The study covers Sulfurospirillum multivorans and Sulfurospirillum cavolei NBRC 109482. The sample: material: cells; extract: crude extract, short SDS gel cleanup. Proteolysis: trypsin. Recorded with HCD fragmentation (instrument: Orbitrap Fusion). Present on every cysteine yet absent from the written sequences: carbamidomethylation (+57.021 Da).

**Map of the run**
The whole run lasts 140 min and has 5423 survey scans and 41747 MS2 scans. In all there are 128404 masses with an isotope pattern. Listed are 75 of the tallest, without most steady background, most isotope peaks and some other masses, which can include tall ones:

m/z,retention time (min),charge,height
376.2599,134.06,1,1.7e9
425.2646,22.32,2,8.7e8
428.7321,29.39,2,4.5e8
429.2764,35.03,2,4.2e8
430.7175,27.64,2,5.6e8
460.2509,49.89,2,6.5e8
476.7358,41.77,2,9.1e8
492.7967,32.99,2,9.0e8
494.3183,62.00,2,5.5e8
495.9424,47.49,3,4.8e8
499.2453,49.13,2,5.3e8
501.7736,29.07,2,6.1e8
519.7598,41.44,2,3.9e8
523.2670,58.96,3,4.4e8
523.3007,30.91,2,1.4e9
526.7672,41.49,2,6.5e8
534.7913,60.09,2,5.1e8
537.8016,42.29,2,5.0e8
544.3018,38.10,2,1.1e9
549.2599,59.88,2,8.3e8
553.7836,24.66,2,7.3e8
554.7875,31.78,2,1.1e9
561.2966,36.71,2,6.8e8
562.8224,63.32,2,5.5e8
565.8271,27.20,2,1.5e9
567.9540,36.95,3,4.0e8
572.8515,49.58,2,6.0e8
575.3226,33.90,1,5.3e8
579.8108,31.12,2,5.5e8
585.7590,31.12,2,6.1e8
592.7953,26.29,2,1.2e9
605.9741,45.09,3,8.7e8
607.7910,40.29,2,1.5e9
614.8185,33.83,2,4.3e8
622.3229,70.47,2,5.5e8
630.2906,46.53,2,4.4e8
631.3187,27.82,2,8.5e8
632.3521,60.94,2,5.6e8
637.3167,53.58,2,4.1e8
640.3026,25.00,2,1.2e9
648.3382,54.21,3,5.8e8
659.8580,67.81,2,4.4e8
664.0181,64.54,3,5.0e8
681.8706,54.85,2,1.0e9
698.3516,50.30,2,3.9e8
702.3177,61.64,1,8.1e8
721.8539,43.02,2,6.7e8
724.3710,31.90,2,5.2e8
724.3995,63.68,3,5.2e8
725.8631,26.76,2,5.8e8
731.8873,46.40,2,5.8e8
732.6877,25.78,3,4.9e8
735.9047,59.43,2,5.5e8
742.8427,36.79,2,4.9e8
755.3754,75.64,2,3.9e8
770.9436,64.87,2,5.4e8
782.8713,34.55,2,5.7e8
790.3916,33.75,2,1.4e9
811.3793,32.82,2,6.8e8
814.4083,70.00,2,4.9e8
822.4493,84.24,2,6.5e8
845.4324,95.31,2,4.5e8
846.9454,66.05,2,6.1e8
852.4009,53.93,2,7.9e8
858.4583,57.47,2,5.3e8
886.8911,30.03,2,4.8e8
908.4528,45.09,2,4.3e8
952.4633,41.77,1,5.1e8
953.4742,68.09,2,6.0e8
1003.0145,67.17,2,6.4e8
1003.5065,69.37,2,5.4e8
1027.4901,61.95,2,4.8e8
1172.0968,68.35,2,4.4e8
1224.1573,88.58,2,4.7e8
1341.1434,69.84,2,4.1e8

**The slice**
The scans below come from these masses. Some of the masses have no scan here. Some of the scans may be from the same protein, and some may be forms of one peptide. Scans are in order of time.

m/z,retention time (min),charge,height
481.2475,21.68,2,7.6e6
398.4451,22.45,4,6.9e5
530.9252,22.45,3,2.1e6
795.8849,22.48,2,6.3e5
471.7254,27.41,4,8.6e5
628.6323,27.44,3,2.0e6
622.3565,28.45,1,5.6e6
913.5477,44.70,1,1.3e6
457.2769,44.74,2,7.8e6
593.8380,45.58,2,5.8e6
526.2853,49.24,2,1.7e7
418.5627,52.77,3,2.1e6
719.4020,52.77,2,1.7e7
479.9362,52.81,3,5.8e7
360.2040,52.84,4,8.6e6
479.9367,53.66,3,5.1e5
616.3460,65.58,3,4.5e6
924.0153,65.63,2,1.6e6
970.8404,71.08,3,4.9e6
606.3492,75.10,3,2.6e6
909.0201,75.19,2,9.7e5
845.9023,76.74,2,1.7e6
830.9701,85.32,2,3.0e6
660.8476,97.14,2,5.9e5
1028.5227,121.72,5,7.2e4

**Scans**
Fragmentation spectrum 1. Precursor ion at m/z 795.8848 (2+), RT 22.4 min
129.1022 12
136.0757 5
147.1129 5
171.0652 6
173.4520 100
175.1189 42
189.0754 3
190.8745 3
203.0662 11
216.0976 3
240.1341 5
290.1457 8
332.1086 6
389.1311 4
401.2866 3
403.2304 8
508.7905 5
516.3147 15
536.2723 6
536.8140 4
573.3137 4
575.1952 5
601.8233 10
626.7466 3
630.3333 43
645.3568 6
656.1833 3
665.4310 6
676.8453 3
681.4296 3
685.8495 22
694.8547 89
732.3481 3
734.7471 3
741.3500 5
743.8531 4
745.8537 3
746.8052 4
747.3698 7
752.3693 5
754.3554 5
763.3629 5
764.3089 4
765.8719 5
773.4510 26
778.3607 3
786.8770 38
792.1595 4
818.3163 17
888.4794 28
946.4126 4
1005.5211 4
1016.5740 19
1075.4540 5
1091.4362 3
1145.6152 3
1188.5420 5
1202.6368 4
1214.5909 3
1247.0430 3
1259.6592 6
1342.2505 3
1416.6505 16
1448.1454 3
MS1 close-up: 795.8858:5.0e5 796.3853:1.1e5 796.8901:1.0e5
Interpretation: SDEGGEKDKELIDR (confidence 99%)
Source protein: Flavin-dependent thymidylate synthase (thyX, A0AA86APG4)
What each peak is:
175.1189	y(1)
203.0662	b(2)
290.1457	y(2)
332.1086	b(3)
389.1311	b(4)
403.2304	y(3)
508.7905	y(8)^2
516.3147	y(4)
573.3137	y(9)^2
575.1952	b(6)
601.8233	y(10)^2
630.3333	y(11)^2
645.3568	y(5)
685.8495	y(12)-H2O^2
694.8547	y(12)^2
743.8531	y(13)-NH3^2
752.3693	y(13)^2
773.4510	y(6)
786.8770	p-H2O^2
818.3163	b(8)
888.4794	y(7)
946.4126	b(9)
1016.5740	y(8)
1075.4540	b(10)
1145.6152	y(9)
1188.5420	b(11)
1202.6368	y(10)
1259.6592	y(11)
1416.6505	b(13)

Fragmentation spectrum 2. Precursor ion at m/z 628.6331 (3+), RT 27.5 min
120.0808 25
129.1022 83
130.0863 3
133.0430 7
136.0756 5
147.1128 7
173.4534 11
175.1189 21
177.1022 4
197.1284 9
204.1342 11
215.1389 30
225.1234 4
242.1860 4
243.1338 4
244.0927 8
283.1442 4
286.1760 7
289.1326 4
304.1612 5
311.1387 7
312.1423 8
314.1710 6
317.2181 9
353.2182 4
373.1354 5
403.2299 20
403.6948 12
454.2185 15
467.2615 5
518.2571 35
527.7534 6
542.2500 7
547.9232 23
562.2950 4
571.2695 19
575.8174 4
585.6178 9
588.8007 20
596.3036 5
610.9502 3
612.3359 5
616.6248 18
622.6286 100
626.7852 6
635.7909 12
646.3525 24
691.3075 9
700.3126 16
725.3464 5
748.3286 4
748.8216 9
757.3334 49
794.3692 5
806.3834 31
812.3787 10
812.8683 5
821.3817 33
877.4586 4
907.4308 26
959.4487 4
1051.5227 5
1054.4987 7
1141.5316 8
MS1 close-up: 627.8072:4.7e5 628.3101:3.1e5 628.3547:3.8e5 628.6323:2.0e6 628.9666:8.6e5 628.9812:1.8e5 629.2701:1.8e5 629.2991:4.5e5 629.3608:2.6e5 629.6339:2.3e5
Interpretation: ELKNEESFTCKDVER (confidence 99%)
Source protein: Flavin-dependent thymidylate synthase (thyX, A0AA86APG4)
What each peak is:
120.0808	immonium F
133.0430	immonium C(cam)
175.1189	y(1)
215.1389	a(2)
225.1234	b(2)-H2O
242.1860	internal LK
243.1338	b(2)
244.0927	internal NE
289.1326	internal CK
304.1612	y(2)
353.2182	b(3)-H2O
373.1354	internal NEE
403.2299	y(3)
403.6948	y(6)^2
454.2185	y(7)^2
467.2615	b(4)-H2O
518.2571	y(4)
527.7534	y(8)^2
547.9232	y(13)^3
571.2695	y(9)^2
585.6178	y(14)^3
596.3036	b(5)-H2O
622.6286	p-H2O^3
626.7852	y(10)-H2O^2
635.7909	y(10)^2
646.3525	y(5)
691.3075	y(11)-H2O^2
700.3126	y(11)^2
725.3464	b(6)-H2O
748.3286	y(12)-H2O^2
748.8216	y(12)-NH3^2
757.3334	y(12)^2
806.3834	y(6)
812.3787	b(7)-H2O
812.8683	y(13)-NH3^2
821.3817	y(13)^2
907.4308	y(7)
959.4487	b(8)-H2O
1054.4987	y(8)
1141.5316	y(9)

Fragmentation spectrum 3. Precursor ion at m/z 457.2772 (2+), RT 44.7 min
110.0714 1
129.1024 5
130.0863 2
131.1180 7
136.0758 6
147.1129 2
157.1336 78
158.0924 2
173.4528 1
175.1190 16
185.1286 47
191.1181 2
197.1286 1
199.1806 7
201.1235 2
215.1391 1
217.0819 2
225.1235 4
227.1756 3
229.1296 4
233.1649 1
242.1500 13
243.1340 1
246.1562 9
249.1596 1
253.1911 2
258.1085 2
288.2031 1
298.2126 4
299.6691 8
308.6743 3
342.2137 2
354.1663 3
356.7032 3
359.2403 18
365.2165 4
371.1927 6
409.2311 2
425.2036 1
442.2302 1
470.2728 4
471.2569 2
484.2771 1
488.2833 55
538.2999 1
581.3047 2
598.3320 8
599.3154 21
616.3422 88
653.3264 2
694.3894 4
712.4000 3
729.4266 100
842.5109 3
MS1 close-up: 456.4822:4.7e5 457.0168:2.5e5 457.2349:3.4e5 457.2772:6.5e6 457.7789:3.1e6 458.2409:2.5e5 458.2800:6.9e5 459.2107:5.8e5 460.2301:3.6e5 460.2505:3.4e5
Interpretation: ALLQELAR (confidence 99%)
Source protein: Flavin-dependent thymidylate synthase (thyX, A0AA86APG4)
What each peak is:
157.1336	a(2)
158.0924	y(1)-NH3
175.1190	y(1)
185.1286	b(2)
199.1806	internal LL-CO
215.1391	internal EL-CO
225.1235	internal EL-H2O
227.1756	internal LL
229.1296	y(2)-NH3
242.1500	internal LQ
243.1340	internal EL
246.1562	y(2)
258.1085	internal QE
298.2126	b(3)
299.6691	y(5)-H2O^2
308.6743	y(5)^2
342.2137	y(3)-NH3
356.7032	y(6)-NH3^2
359.2403	y(3)
365.2165	y(6)^2
371.1927	internal LQE
442.2302	internal QELA
470.2728	y(4)-H2O
471.2569	y(4)-NH3
484.2771	internal LLQE
488.2833	y(4)
598.3320	y(5)-H2O
599.3154	y(5)-NH3
616.3422	y(5)
712.4000	y(6)-NH3
729.4266	y(6)
842.5109	y(7)

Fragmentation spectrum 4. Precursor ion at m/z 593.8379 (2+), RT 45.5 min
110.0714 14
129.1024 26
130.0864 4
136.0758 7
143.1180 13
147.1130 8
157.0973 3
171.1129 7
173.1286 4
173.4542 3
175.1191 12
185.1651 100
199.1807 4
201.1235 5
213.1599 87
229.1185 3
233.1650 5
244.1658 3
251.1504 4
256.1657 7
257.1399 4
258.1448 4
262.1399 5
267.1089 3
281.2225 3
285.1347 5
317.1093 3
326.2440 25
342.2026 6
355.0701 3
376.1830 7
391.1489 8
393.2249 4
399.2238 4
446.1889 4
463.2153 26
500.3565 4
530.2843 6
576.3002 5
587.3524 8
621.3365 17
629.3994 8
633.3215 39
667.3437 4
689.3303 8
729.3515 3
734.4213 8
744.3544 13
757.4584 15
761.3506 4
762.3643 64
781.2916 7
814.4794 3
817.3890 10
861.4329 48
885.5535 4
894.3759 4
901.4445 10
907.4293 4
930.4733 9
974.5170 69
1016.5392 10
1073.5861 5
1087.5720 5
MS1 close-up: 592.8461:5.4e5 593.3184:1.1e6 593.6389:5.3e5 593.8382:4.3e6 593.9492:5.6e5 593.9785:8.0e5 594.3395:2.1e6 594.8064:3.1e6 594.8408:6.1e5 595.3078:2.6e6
Interpretation: LVLVEGISNDK (confidence 99%)
Source protein: Flavin-dependent thymidylate synthase (thyX, A0AA86APG4)
What each peak is:
129.1024	y(1)-H2O
130.0864	y(1)-NH3
143.1180	internal GI-CO
147.1130	y(1)
171.1129	internal GI
173.1286	internal IS-CO
185.1651	a(2)
201.1235	internal IS
213.1599	b(2)
229.1185	internal VE
258.1448	internal GIS
262.1399	y(2)
317.1093	internal SND
326.2440	b(3)
342.2026	internal LVE
376.1830	y(3)
399.2238	internal LVEG
446.1889	y(4)-NH3
463.2153	y(4)
576.3002	y(5)
633.3215	y(6)
744.3544	y(7)-H2O
762.3643	y(7)
861.4329	y(8)
974.5170	y(9)
1073.5861	y(10)
Probably co-isolated: VGVLQDICGPK/2 at m/z 593.32, with b(2) 157.0973, y(2) 244.1658, b(3) 256.1657, y(6) 689.3303, y(7) 817.3890, y(8) 930.4733

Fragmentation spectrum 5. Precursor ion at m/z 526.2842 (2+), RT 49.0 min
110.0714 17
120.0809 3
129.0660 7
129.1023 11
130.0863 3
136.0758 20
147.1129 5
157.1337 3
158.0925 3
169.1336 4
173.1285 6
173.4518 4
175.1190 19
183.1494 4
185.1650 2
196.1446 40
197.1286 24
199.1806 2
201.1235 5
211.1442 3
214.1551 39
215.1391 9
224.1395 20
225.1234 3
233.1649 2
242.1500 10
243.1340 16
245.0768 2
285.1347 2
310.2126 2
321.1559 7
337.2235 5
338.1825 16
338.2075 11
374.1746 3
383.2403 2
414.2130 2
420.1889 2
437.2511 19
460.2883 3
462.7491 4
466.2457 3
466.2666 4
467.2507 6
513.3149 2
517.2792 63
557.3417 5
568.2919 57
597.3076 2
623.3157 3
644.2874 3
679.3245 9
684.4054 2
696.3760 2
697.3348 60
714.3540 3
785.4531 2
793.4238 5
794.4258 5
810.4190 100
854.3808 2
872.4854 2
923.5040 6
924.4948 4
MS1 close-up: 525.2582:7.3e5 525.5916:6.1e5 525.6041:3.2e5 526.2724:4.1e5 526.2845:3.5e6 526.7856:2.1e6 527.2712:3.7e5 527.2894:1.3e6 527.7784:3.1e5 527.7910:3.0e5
Interpretation: QILEMVYR (confidence 99%)
Source protein: 5-formyltetrahydrofolate cyclo-ligase (SMUL_1123, A0AA86AKZ2)
What each peak is:
136.0758	immonium Y
158.0925	y(1)-NH3
175.1190	y(1)
214.1551	a(2)
215.1391	internal LE-CO
224.1395	b(2)-H2O
225.1234	b(2)-NH3
242.1500	b(2)
243.1340	internal LE
321.1559	y(2)-NH3
337.2235	b(3)-H2O
338.1825	y(2)
338.2075	b(3)-NH3
374.1746	internal LEM
437.2511	y(3)
466.2666	b(4)-H2O
467.2507	b(4)-NH3
517.2792	p-H2O^2
568.2919	y(4)
597.3076	b(5)-H2O
679.3245	y(5)-H2O
696.3760	b(6)-H2O
697.3348	y(5)
810.4190	y(6)
923.5040	y(7)
Probably co-isolated: LSLFNESTTSLHVK/3 at m/z 525.95, with y(1) 147.1129, b(2) 201.1235, y(3) 383.2403, y(6) 684.4054, y(7) 785.4531, y(8) 872.4854

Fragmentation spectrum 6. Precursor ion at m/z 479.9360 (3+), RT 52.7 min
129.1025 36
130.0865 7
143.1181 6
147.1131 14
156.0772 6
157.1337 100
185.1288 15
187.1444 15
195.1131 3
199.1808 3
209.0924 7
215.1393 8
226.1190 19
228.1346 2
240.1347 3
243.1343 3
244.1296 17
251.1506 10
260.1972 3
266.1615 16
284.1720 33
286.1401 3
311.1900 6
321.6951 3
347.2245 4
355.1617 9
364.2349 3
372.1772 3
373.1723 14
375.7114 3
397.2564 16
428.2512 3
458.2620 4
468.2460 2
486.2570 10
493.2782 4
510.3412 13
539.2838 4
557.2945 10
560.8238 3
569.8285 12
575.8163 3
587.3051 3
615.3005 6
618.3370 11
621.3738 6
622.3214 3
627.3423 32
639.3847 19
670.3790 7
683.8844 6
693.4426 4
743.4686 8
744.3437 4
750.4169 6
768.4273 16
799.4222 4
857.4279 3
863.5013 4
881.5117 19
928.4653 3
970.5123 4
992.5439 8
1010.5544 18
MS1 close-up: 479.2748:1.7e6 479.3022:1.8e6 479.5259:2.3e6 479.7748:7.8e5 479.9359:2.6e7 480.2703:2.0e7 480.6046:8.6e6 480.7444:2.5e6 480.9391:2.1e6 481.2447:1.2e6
Interpretation: AIDKELEELLHK (confidence 99%)
Source protein: ATP synthase subunit alpha (atpA, A0AA86AK57)
What each peak is:
129.1025	y(1)-H2O
130.0865	y(1)-NH3
147.1131	y(1)
157.1337	a(2)
185.1288	b(2)
215.1393	internal EL-CO
243.1343	internal EL
244.1296	internal DK
251.1506	internal LH
266.1615	y(2)-H2O
284.1720	y(2)
311.1900	y(5)-H2O^2
355.1617	internal DKE-H2O
364.2349	internal LLH
372.1772	internal ELE
373.1723	internal DKE
375.7114	y(6)-H2O^2
397.2564	y(3)
428.2512	b(4)
486.2570	internal IDKE
493.2782	internal ELLH
510.3412	y(4)
539.2838	b(5)-H2O
557.2945	b(5)
560.8238	y(9)-H2O^2
569.8285	y(9)^2
618.3370	y(10)-H2O^2
621.3738	y(5)-H2O
627.3423	y(10)^2
639.3847	y(5)
670.3790	b(6)
683.8844	y(11)^2
750.4169	y(6)-H2O
768.4273	y(6)
799.4222	b(7)
863.5013	y(7)-H2O
881.5117	y(7)
928.4653	b(8)
992.5439	y(8)-H2O
1010.5544	y(8)

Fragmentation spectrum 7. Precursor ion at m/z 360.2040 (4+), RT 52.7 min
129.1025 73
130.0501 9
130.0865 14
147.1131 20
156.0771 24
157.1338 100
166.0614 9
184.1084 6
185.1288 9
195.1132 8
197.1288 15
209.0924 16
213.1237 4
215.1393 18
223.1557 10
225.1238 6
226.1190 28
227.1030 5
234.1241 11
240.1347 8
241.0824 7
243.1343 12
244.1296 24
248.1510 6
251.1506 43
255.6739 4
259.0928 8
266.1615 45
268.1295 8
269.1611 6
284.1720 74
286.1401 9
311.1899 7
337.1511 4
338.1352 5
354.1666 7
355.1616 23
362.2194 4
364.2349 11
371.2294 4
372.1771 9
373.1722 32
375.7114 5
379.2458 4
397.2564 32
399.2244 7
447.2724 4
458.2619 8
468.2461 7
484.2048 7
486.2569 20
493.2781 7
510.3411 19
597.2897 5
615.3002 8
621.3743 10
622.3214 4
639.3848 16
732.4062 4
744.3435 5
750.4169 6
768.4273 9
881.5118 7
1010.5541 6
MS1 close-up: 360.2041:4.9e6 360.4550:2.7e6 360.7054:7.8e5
The same neutral mass as scan 6, at another charge and at about the same time. The peaks in common include that scan's y(1), y(2), y(3), y(4), y(5), y(6), y(7) and y(8).
Interpretation: AIDKELEELLHK (confidence 99%)
Source protein: ATP synthase subunit alpha (atpA, A0AA86AK57)
What each peak is:
129.1025	y(1)-H2O
130.0865	y(1)-NH3
147.1131	y(1)
157.1338	a(2)
185.1288	b(2)
255.6739	y(4)^2
266.1615	y(2)-H2O
284.1720	y(2)
311.1899	y(5)-H2O^2
354.1666	internal ELE-H2O
355.1616	internal DKE-H2O
364.2349	internal LLH
371.2294	internal KEL
372.1771	internal ELE
373.1722	internal DKE
375.7114	y(6)-H2O^2
379.2458	y(3)-H2O
397.2564	y(3)
486.2569	internal IDKE
493.2781	internal ELLH
510.3411	y(4)
621.3743	y(5)-H2O
639.3848	y(5)
750.4169	y(6)-H2O
768.4273	y(6)
881.5118	y(7)
1010.5541	y(8)

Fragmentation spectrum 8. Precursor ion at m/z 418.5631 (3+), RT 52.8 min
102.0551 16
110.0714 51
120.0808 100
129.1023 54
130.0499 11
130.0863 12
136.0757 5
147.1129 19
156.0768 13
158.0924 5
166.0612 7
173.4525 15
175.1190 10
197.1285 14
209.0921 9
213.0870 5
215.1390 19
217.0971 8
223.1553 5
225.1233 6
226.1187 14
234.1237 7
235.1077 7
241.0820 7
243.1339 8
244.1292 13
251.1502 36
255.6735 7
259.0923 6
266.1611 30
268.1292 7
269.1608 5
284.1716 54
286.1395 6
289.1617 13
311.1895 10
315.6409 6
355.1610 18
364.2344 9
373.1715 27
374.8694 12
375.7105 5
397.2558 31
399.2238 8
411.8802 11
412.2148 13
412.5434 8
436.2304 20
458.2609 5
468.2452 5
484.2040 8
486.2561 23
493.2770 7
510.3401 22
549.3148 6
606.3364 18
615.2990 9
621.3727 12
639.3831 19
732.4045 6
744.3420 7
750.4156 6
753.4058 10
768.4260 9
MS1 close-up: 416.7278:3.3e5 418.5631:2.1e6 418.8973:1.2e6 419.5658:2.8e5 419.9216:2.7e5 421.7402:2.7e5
Relative to scan 6, this peptide measures about 184.12 Da lighter. Shared peaks include scan 6's y(1), y(2), y(3), y(4), y(5) and y(6). Moved by the same mass: scan 6's b(4) to 244.1292 (b(2) here), b(5) to 373.1715 (b(3) here), b(6) to 486.2561 (b(4) here), b(7) to 615.2990 (b(5) here), b(8) to 744.3420 (b(6) here).
Interpretation: DKELEELLHK (confidence 99%)
Source protein: ATP synthase subunit alpha (atpA, A0AA86AK57)
What each peak is:
102.0551	immonium E
110.0714	immonium H
129.1023	y(1)-H2O
130.0863	y(1)-NH3
147.1129	y(1)
226.1187	b(2)-H2O
244.1292	b(2)
255.6735	y(4)^2
266.1611	y(2)-H2O
284.1716	y(2)
311.1895	y(5)-H2O^2
355.1610	b(3)-H2O
364.2344	internal LLH
373.1715	b(3)
375.7105	y(6)-H2O^2
397.2558	y(3)
458.2609	a(4)
468.2452	b(4)-H2O
486.2561	b(4)
493.2770	internal ELLH
510.3401	y(4)
615.2990	b(5)
621.3727	y(5)-H2O
639.3831	y(5)
744.3420	b(6)
750.4156	y(6)-H2O
768.4260	y(6)

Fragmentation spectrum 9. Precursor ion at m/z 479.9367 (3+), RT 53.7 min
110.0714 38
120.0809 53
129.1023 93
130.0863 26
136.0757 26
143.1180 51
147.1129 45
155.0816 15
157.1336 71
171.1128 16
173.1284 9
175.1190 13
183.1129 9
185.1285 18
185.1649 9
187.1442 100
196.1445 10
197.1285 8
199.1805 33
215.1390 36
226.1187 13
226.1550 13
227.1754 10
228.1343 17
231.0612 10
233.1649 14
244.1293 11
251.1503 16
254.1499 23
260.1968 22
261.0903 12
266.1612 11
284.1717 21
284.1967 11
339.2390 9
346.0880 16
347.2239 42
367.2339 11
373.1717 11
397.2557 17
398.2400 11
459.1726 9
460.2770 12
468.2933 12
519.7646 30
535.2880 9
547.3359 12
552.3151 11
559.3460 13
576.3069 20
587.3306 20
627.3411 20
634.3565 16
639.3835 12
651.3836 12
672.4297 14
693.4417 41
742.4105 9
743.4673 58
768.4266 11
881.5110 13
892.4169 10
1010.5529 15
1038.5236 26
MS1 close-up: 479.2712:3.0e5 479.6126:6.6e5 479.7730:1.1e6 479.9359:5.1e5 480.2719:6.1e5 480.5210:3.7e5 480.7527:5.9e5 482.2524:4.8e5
Same neutral mass as scan 7, in a different charge state. Recurring here: scan 7's b(2), y(1), y(2), y(3), y(5), y(6), y(7) and y(8).
Interpretation: AIDKELEELLHK (confidence 99%)
Source protein: ATP synthase subunit alpha (atpA, A0AA86AK57)
What each peak is:
110.0714	immonium H
129.1023	y(1)-H2O
130.0863	y(1)-NH3
147.1129	y(1)
157.1336	a(2)
185.1285	b(2)
266.1612	y(2)-H2O
284.1717	y(2)
373.1717	internal DKE
397.2557	y(3)
627.3411	y(10)^2
639.3835	y(5)
768.4266	y(6)
881.5110	y(7)
1010.5529	y(8)

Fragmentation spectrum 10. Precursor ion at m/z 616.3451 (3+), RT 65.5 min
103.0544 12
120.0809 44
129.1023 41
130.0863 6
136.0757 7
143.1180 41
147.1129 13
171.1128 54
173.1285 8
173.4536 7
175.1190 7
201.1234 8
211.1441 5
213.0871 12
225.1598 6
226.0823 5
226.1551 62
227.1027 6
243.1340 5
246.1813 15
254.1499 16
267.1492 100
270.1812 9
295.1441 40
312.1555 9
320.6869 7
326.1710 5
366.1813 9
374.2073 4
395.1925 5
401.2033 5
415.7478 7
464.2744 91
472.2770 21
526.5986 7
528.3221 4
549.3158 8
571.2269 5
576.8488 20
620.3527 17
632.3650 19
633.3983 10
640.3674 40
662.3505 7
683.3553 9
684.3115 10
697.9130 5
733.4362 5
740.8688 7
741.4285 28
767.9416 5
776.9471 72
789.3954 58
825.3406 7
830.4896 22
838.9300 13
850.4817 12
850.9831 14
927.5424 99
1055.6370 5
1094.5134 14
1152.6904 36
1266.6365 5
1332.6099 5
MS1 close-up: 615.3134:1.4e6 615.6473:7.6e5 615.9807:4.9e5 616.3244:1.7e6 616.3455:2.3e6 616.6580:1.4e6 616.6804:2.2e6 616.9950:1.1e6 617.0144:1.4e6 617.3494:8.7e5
Interpretation: FFASLEPKPPIAFVQR (confidence 99%)
Source protein: 5-formyltetrahydrofolate cyclo-ligase (SMUL_1123, A0AA86AKZ2)
What each peak is:
120.0809	immonium F
173.1285	internal SL-CO
175.1190	y(1)
201.1234	internal SL
211.1441	internal PI
226.1551	internal PK
227.1027	internal EP
243.1340	internal LE
267.1492	a(2)
295.1441	b(2)
366.1813	b(3)
401.2033	internal ASLE
415.7478	y(7)^2
464.2744	y(8)^2
528.3221	y(9)^2
549.3158	y(4)
576.8488	y(10)^2
620.3527	y(5)
632.3650	y(11)-H2O^2
697.9130	y(12)^2
733.4362	y(6)
741.4285	y(13)^2
767.9416	y(14)-H2O^2
776.9471	y(14)^2
830.4896	y(7)
850.4817	y(15)^2
850.9831	y(15)^2 M+1
927.5424	y(8)
1055.6370	y(9)
1152.6904	y(10)

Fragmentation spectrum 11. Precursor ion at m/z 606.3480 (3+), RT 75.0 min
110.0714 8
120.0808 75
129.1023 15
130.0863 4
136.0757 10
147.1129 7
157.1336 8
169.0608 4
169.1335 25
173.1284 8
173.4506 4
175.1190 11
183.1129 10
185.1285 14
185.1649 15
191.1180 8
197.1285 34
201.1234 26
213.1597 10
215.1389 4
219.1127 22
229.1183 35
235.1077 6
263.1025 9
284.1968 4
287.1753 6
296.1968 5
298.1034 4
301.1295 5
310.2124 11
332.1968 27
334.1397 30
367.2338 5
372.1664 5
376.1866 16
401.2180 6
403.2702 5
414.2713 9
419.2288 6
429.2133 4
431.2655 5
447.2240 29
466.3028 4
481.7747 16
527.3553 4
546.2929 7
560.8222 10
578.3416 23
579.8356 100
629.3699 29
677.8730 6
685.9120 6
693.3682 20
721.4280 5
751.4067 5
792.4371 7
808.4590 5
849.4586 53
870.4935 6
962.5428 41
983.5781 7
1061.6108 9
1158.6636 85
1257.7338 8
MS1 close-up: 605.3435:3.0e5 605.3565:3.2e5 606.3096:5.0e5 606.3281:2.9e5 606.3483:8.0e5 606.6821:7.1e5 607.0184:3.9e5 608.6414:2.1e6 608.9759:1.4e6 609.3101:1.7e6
Interpretation: IDFAIVPVIGVDGAFKR (confidence 99%)
Source protein: 5-formyltetrahydrofolate cyclo-ligase (SMUL_1123, A0AA86AKZ2)
What each peak is:
120.0808	immonium F
157.1336	internal AI-CO
169.1335	internal VP-CO
175.1190	y(1)
185.1285	internal AI
185.1649	internal IV-CO
191.1180	internal FA-CO
197.1285	internal VP
201.1234	a(2)
213.1597	internal IV
219.1127	internal FA
229.1183	b(2)
235.1077	internal DF-CO
263.1025	internal DF
284.1968	internal AIV
296.1968	internal VPV
310.2124	internal IVP
332.1968	internal FAI
334.1397	internal DFA
367.2338	internal PVIG
376.1866	b(3)
419.2288	a(4)
429.2133	b(4)-H2O
431.2655	internal FAIV
447.2240	b(4)
466.3028	internal PVIGV
481.7747	y(9)^2
578.3416	y(5)
579.8356	y(11)^2
629.3699	y(12)^2
685.9120	y(13)^2
693.3682	y(6)
721.4280	y(14)^2
792.4371	y(7)
849.4586	y(8)
962.5428	y(9)
1061.6108	y(10)
1158.6636	y(11)
1257.7338	y(12)

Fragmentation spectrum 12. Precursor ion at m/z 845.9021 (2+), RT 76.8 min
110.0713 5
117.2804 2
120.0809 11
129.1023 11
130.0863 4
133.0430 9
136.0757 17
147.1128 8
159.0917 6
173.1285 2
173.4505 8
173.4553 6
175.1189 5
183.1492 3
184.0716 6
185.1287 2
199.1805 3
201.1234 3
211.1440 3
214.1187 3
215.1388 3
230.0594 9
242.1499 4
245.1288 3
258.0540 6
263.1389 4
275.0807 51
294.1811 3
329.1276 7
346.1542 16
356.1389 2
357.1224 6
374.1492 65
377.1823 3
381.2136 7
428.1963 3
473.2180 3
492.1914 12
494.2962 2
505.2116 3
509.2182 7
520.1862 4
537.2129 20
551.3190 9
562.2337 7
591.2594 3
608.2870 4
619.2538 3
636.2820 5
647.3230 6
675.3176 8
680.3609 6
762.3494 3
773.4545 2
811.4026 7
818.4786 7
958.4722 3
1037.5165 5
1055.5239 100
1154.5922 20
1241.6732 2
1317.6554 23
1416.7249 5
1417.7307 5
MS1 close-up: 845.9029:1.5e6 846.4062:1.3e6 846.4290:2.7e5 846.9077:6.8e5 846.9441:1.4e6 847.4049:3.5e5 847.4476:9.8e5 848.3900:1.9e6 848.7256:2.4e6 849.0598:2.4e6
Interpretation: CNVYVPFMEGISFK (confidence 99%)
Source protein: 5-formyltetrahydrofolate cyclo-ligase (SMUL_1123, A0AA86AKZ2)
What each peak is:
120.0809	immonium F
129.1023	y(1)-H2O
130.0863	y(1)-NH3
133.0430	a(1)
136.0757	immonium Y
147.1128	y(1)
173.1285	internal IS-CO
201.1234	internal IS
214.1187	internal NV
245.1288	internal PF
258.0540	b(2)-NH3
263.1389	internal VY
275.0807	b(2)
294.1811	y(2)
346.1542	a(3)
356.1389	b(3)-H2O
357.1224	b(3)-NH3
374.1492	b(3)
377.1823	internal NVY
381.2136	y(3)
494.2962	y(4)
505.2116	internal PFME
509.2182	a(4)
520.1862	b(4)-NH3
537.2129	b(4)
551.3190	y(5)
562.2337	internal PFMEG
608.2870	a(5)
619.2538	b(5)-NH3
636.2820	b(5)
675.3176	internal PFMEGI
680.3609	y(6)
811.4026	y(7)
958.4722	y(8)
1037.5165	y(9)-H2O
1055.5239	y(9)
1154.5922	y(10)
1317.6554	y(11)
1416.7249	y(12)
1417.7307	y(12) M+1

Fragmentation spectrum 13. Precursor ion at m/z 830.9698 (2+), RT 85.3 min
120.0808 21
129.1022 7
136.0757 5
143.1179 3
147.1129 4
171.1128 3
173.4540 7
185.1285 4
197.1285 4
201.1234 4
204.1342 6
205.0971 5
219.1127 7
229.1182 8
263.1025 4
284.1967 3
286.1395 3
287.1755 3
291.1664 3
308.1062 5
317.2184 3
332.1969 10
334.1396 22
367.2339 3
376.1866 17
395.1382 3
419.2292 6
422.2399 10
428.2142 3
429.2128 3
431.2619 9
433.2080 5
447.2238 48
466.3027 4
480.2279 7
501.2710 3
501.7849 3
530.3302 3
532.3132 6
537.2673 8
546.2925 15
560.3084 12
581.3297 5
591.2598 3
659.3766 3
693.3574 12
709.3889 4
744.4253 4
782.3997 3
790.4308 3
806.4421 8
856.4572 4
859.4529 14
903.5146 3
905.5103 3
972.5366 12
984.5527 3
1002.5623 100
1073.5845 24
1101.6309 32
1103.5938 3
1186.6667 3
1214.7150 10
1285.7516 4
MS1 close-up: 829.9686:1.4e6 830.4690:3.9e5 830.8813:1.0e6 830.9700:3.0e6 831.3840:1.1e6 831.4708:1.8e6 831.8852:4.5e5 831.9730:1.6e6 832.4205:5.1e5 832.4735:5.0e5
Relative to scan 11, the neutral mass is about 156.10 Da lighter. Recurring here: scan 11's b(2), b(3) and b(4). Moved by the same mass: that scan's y(5) to 422.2399 (y(4) here), y(6) to 537.2673 (y(5) here), y(8) to 693.3574 (y(7) here), y(9) to 806.4421 (y(8) here), y(10) to 905.5103 (y(9) here).
Interpretation: IDFAIVPVIGVDGAFK (confidence 99%)
Source protein: 5-formyltetrahydrofolate cyclo-ligase (SMUL_1123, A0AA86AKZ2)
What each peak is:
120.0808	immonium F
129.1022	y(1)-H2O
143.1179	internal IG-CO
147.1129	y(1)
171.1128	internal IG
185.1285	internal AI
197.1285	internal VP
201.1234	a(2)
219.1127	internal FA
229.1182	b(2)
263.1025	internal DF
284.1967	internal AIV
332.1969	internal FAI
334.1396	internal DFA
367.2339	internal PVIG
376.1866	b(3)
419.2292	a(4)
422.2399	y(4)
429.2128	b(4)-H2O
447.2238	b(4)
466.3027	internal PVIGV
501.7849	y(10)^2
532.3132	a(5)
537.2673	y(5)
560.3084	b(5)
581.3297	internal PVIGVD
659.3766	b(6)
693.3574	y(7)
806.4421	y(8)
905.5103	y(9)
984.5527	y(10)-H2O
1002.5623	y(10)
1101.6309	y(11)
1214.7150	y(12)
1285.7516	y(13)

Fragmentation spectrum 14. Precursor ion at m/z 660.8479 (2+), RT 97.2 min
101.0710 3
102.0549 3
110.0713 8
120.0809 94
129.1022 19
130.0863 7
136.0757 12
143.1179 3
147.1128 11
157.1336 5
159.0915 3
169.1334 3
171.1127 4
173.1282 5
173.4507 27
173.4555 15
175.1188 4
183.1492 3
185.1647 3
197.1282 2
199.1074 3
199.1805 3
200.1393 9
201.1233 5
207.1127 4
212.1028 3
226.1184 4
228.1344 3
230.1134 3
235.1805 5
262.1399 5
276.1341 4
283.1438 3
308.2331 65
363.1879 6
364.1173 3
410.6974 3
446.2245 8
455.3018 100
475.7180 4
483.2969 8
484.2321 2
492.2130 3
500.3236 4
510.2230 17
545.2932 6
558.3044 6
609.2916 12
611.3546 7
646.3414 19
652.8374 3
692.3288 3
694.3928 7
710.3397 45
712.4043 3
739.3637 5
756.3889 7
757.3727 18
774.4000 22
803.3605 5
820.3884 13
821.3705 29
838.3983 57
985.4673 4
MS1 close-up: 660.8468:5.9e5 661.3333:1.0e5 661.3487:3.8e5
Interpretation: unidentified

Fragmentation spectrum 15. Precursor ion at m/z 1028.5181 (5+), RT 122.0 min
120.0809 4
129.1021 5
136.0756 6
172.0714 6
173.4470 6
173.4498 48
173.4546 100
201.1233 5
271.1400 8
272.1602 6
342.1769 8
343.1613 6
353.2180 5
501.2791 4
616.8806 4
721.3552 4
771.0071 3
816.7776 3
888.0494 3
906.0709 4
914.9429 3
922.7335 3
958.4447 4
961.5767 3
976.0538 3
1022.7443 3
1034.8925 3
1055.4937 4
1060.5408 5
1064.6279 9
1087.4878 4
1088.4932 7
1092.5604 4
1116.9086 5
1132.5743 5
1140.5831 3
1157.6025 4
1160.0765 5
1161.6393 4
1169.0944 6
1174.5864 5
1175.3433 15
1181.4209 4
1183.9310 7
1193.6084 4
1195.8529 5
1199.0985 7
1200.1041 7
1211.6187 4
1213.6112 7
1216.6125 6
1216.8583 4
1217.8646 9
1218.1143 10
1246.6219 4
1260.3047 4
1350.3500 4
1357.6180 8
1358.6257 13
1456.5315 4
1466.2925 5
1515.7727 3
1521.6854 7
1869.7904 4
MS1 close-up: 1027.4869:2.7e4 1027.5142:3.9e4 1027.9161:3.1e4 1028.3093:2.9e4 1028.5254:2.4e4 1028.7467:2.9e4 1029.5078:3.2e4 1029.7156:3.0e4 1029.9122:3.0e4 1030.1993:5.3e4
Interpretation: unknown

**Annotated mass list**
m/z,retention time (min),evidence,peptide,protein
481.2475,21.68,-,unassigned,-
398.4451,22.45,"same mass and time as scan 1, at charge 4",SDEGGEKDKELIDR,thyX
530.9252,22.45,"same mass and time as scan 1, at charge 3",SDEGGEKDKELIDR,thyX
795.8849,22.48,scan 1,SDEGGEKDKELIDR,thyX
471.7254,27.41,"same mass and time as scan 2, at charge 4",ELKNEESFTCKDVER,thyX
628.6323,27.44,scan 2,ELKNEESFTCKDVER,thyX
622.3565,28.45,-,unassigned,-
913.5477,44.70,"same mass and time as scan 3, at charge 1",ALLQELAR,thyX
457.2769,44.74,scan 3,ALLQELAR,thyX
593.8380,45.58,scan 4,LVLVEGISNDK,thyX
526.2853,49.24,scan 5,QILEMVYR,5-formyltetrahydrofolate cyclo-ligase (A0AA86AKZ2)
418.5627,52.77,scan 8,DKELEELLHK,atpA
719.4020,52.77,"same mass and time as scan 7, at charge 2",AIDKELEELLHK,atpA
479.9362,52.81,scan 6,AIDKELEELLHK,atpA
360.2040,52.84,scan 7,AIDKELEELLHK,atpA
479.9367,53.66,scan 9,AIDKELEELLHK,atpA
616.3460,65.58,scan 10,FFASLEPKPPIAFVQR,5-formyltetrahydrofolate cyclo-ligase (A0AA86AKZ2)
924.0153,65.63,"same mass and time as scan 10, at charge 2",FFASLEPKPPIAFVQR,5-formyltetrahydrofolate cyclo-ligase (A0AA86AKZ2)
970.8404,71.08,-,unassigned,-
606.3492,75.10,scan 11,IDFAIVPVIGVDGAFKR,5-formyltetrahydrofolate cyclo-ligase (A0AA86AKZ2)
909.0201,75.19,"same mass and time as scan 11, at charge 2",IDFAIVPVIGVDGAFKR,5-formyltetrahydrofolate cyclo-ligase (A0AA86AKZ2)
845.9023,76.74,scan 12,CNVYVPFMEGISFK,5-formyltetrahydrofolate cyclo-ligase (A0AA86AKZ2)
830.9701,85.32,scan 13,IDFAIVPVIGVDGAFK,5-formyltetrahydrofolate cyclo-ligase (A0AA86AKZ2)
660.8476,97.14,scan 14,unassigned,-
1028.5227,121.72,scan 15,unassigned,-

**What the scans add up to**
- Scans 1, 2, 3 and 4: 4 peptides of Flavin-dependent thymidylate synthase (thyX, A0AA86APG4). These scans cover residues 28-41, 67-74, 91-105 and 131-141 of its 204 residues.
- Scans 5, 10, 11, 12 and 13: 5 peptides of 5-formyltetrahydrofolate cyclo-ligase (SMUL_1123, A0AA86AKZ2). These scans cover residues 64-71, 101-114, 142-158 and 169-184 of its 247 residues.
- Scans 6, 7, 8 and 9: 2 peptides of ATP synthase subunit alpha (atpA, A0AA86AK57). These scans cover residues 482-493 of its 505 residues.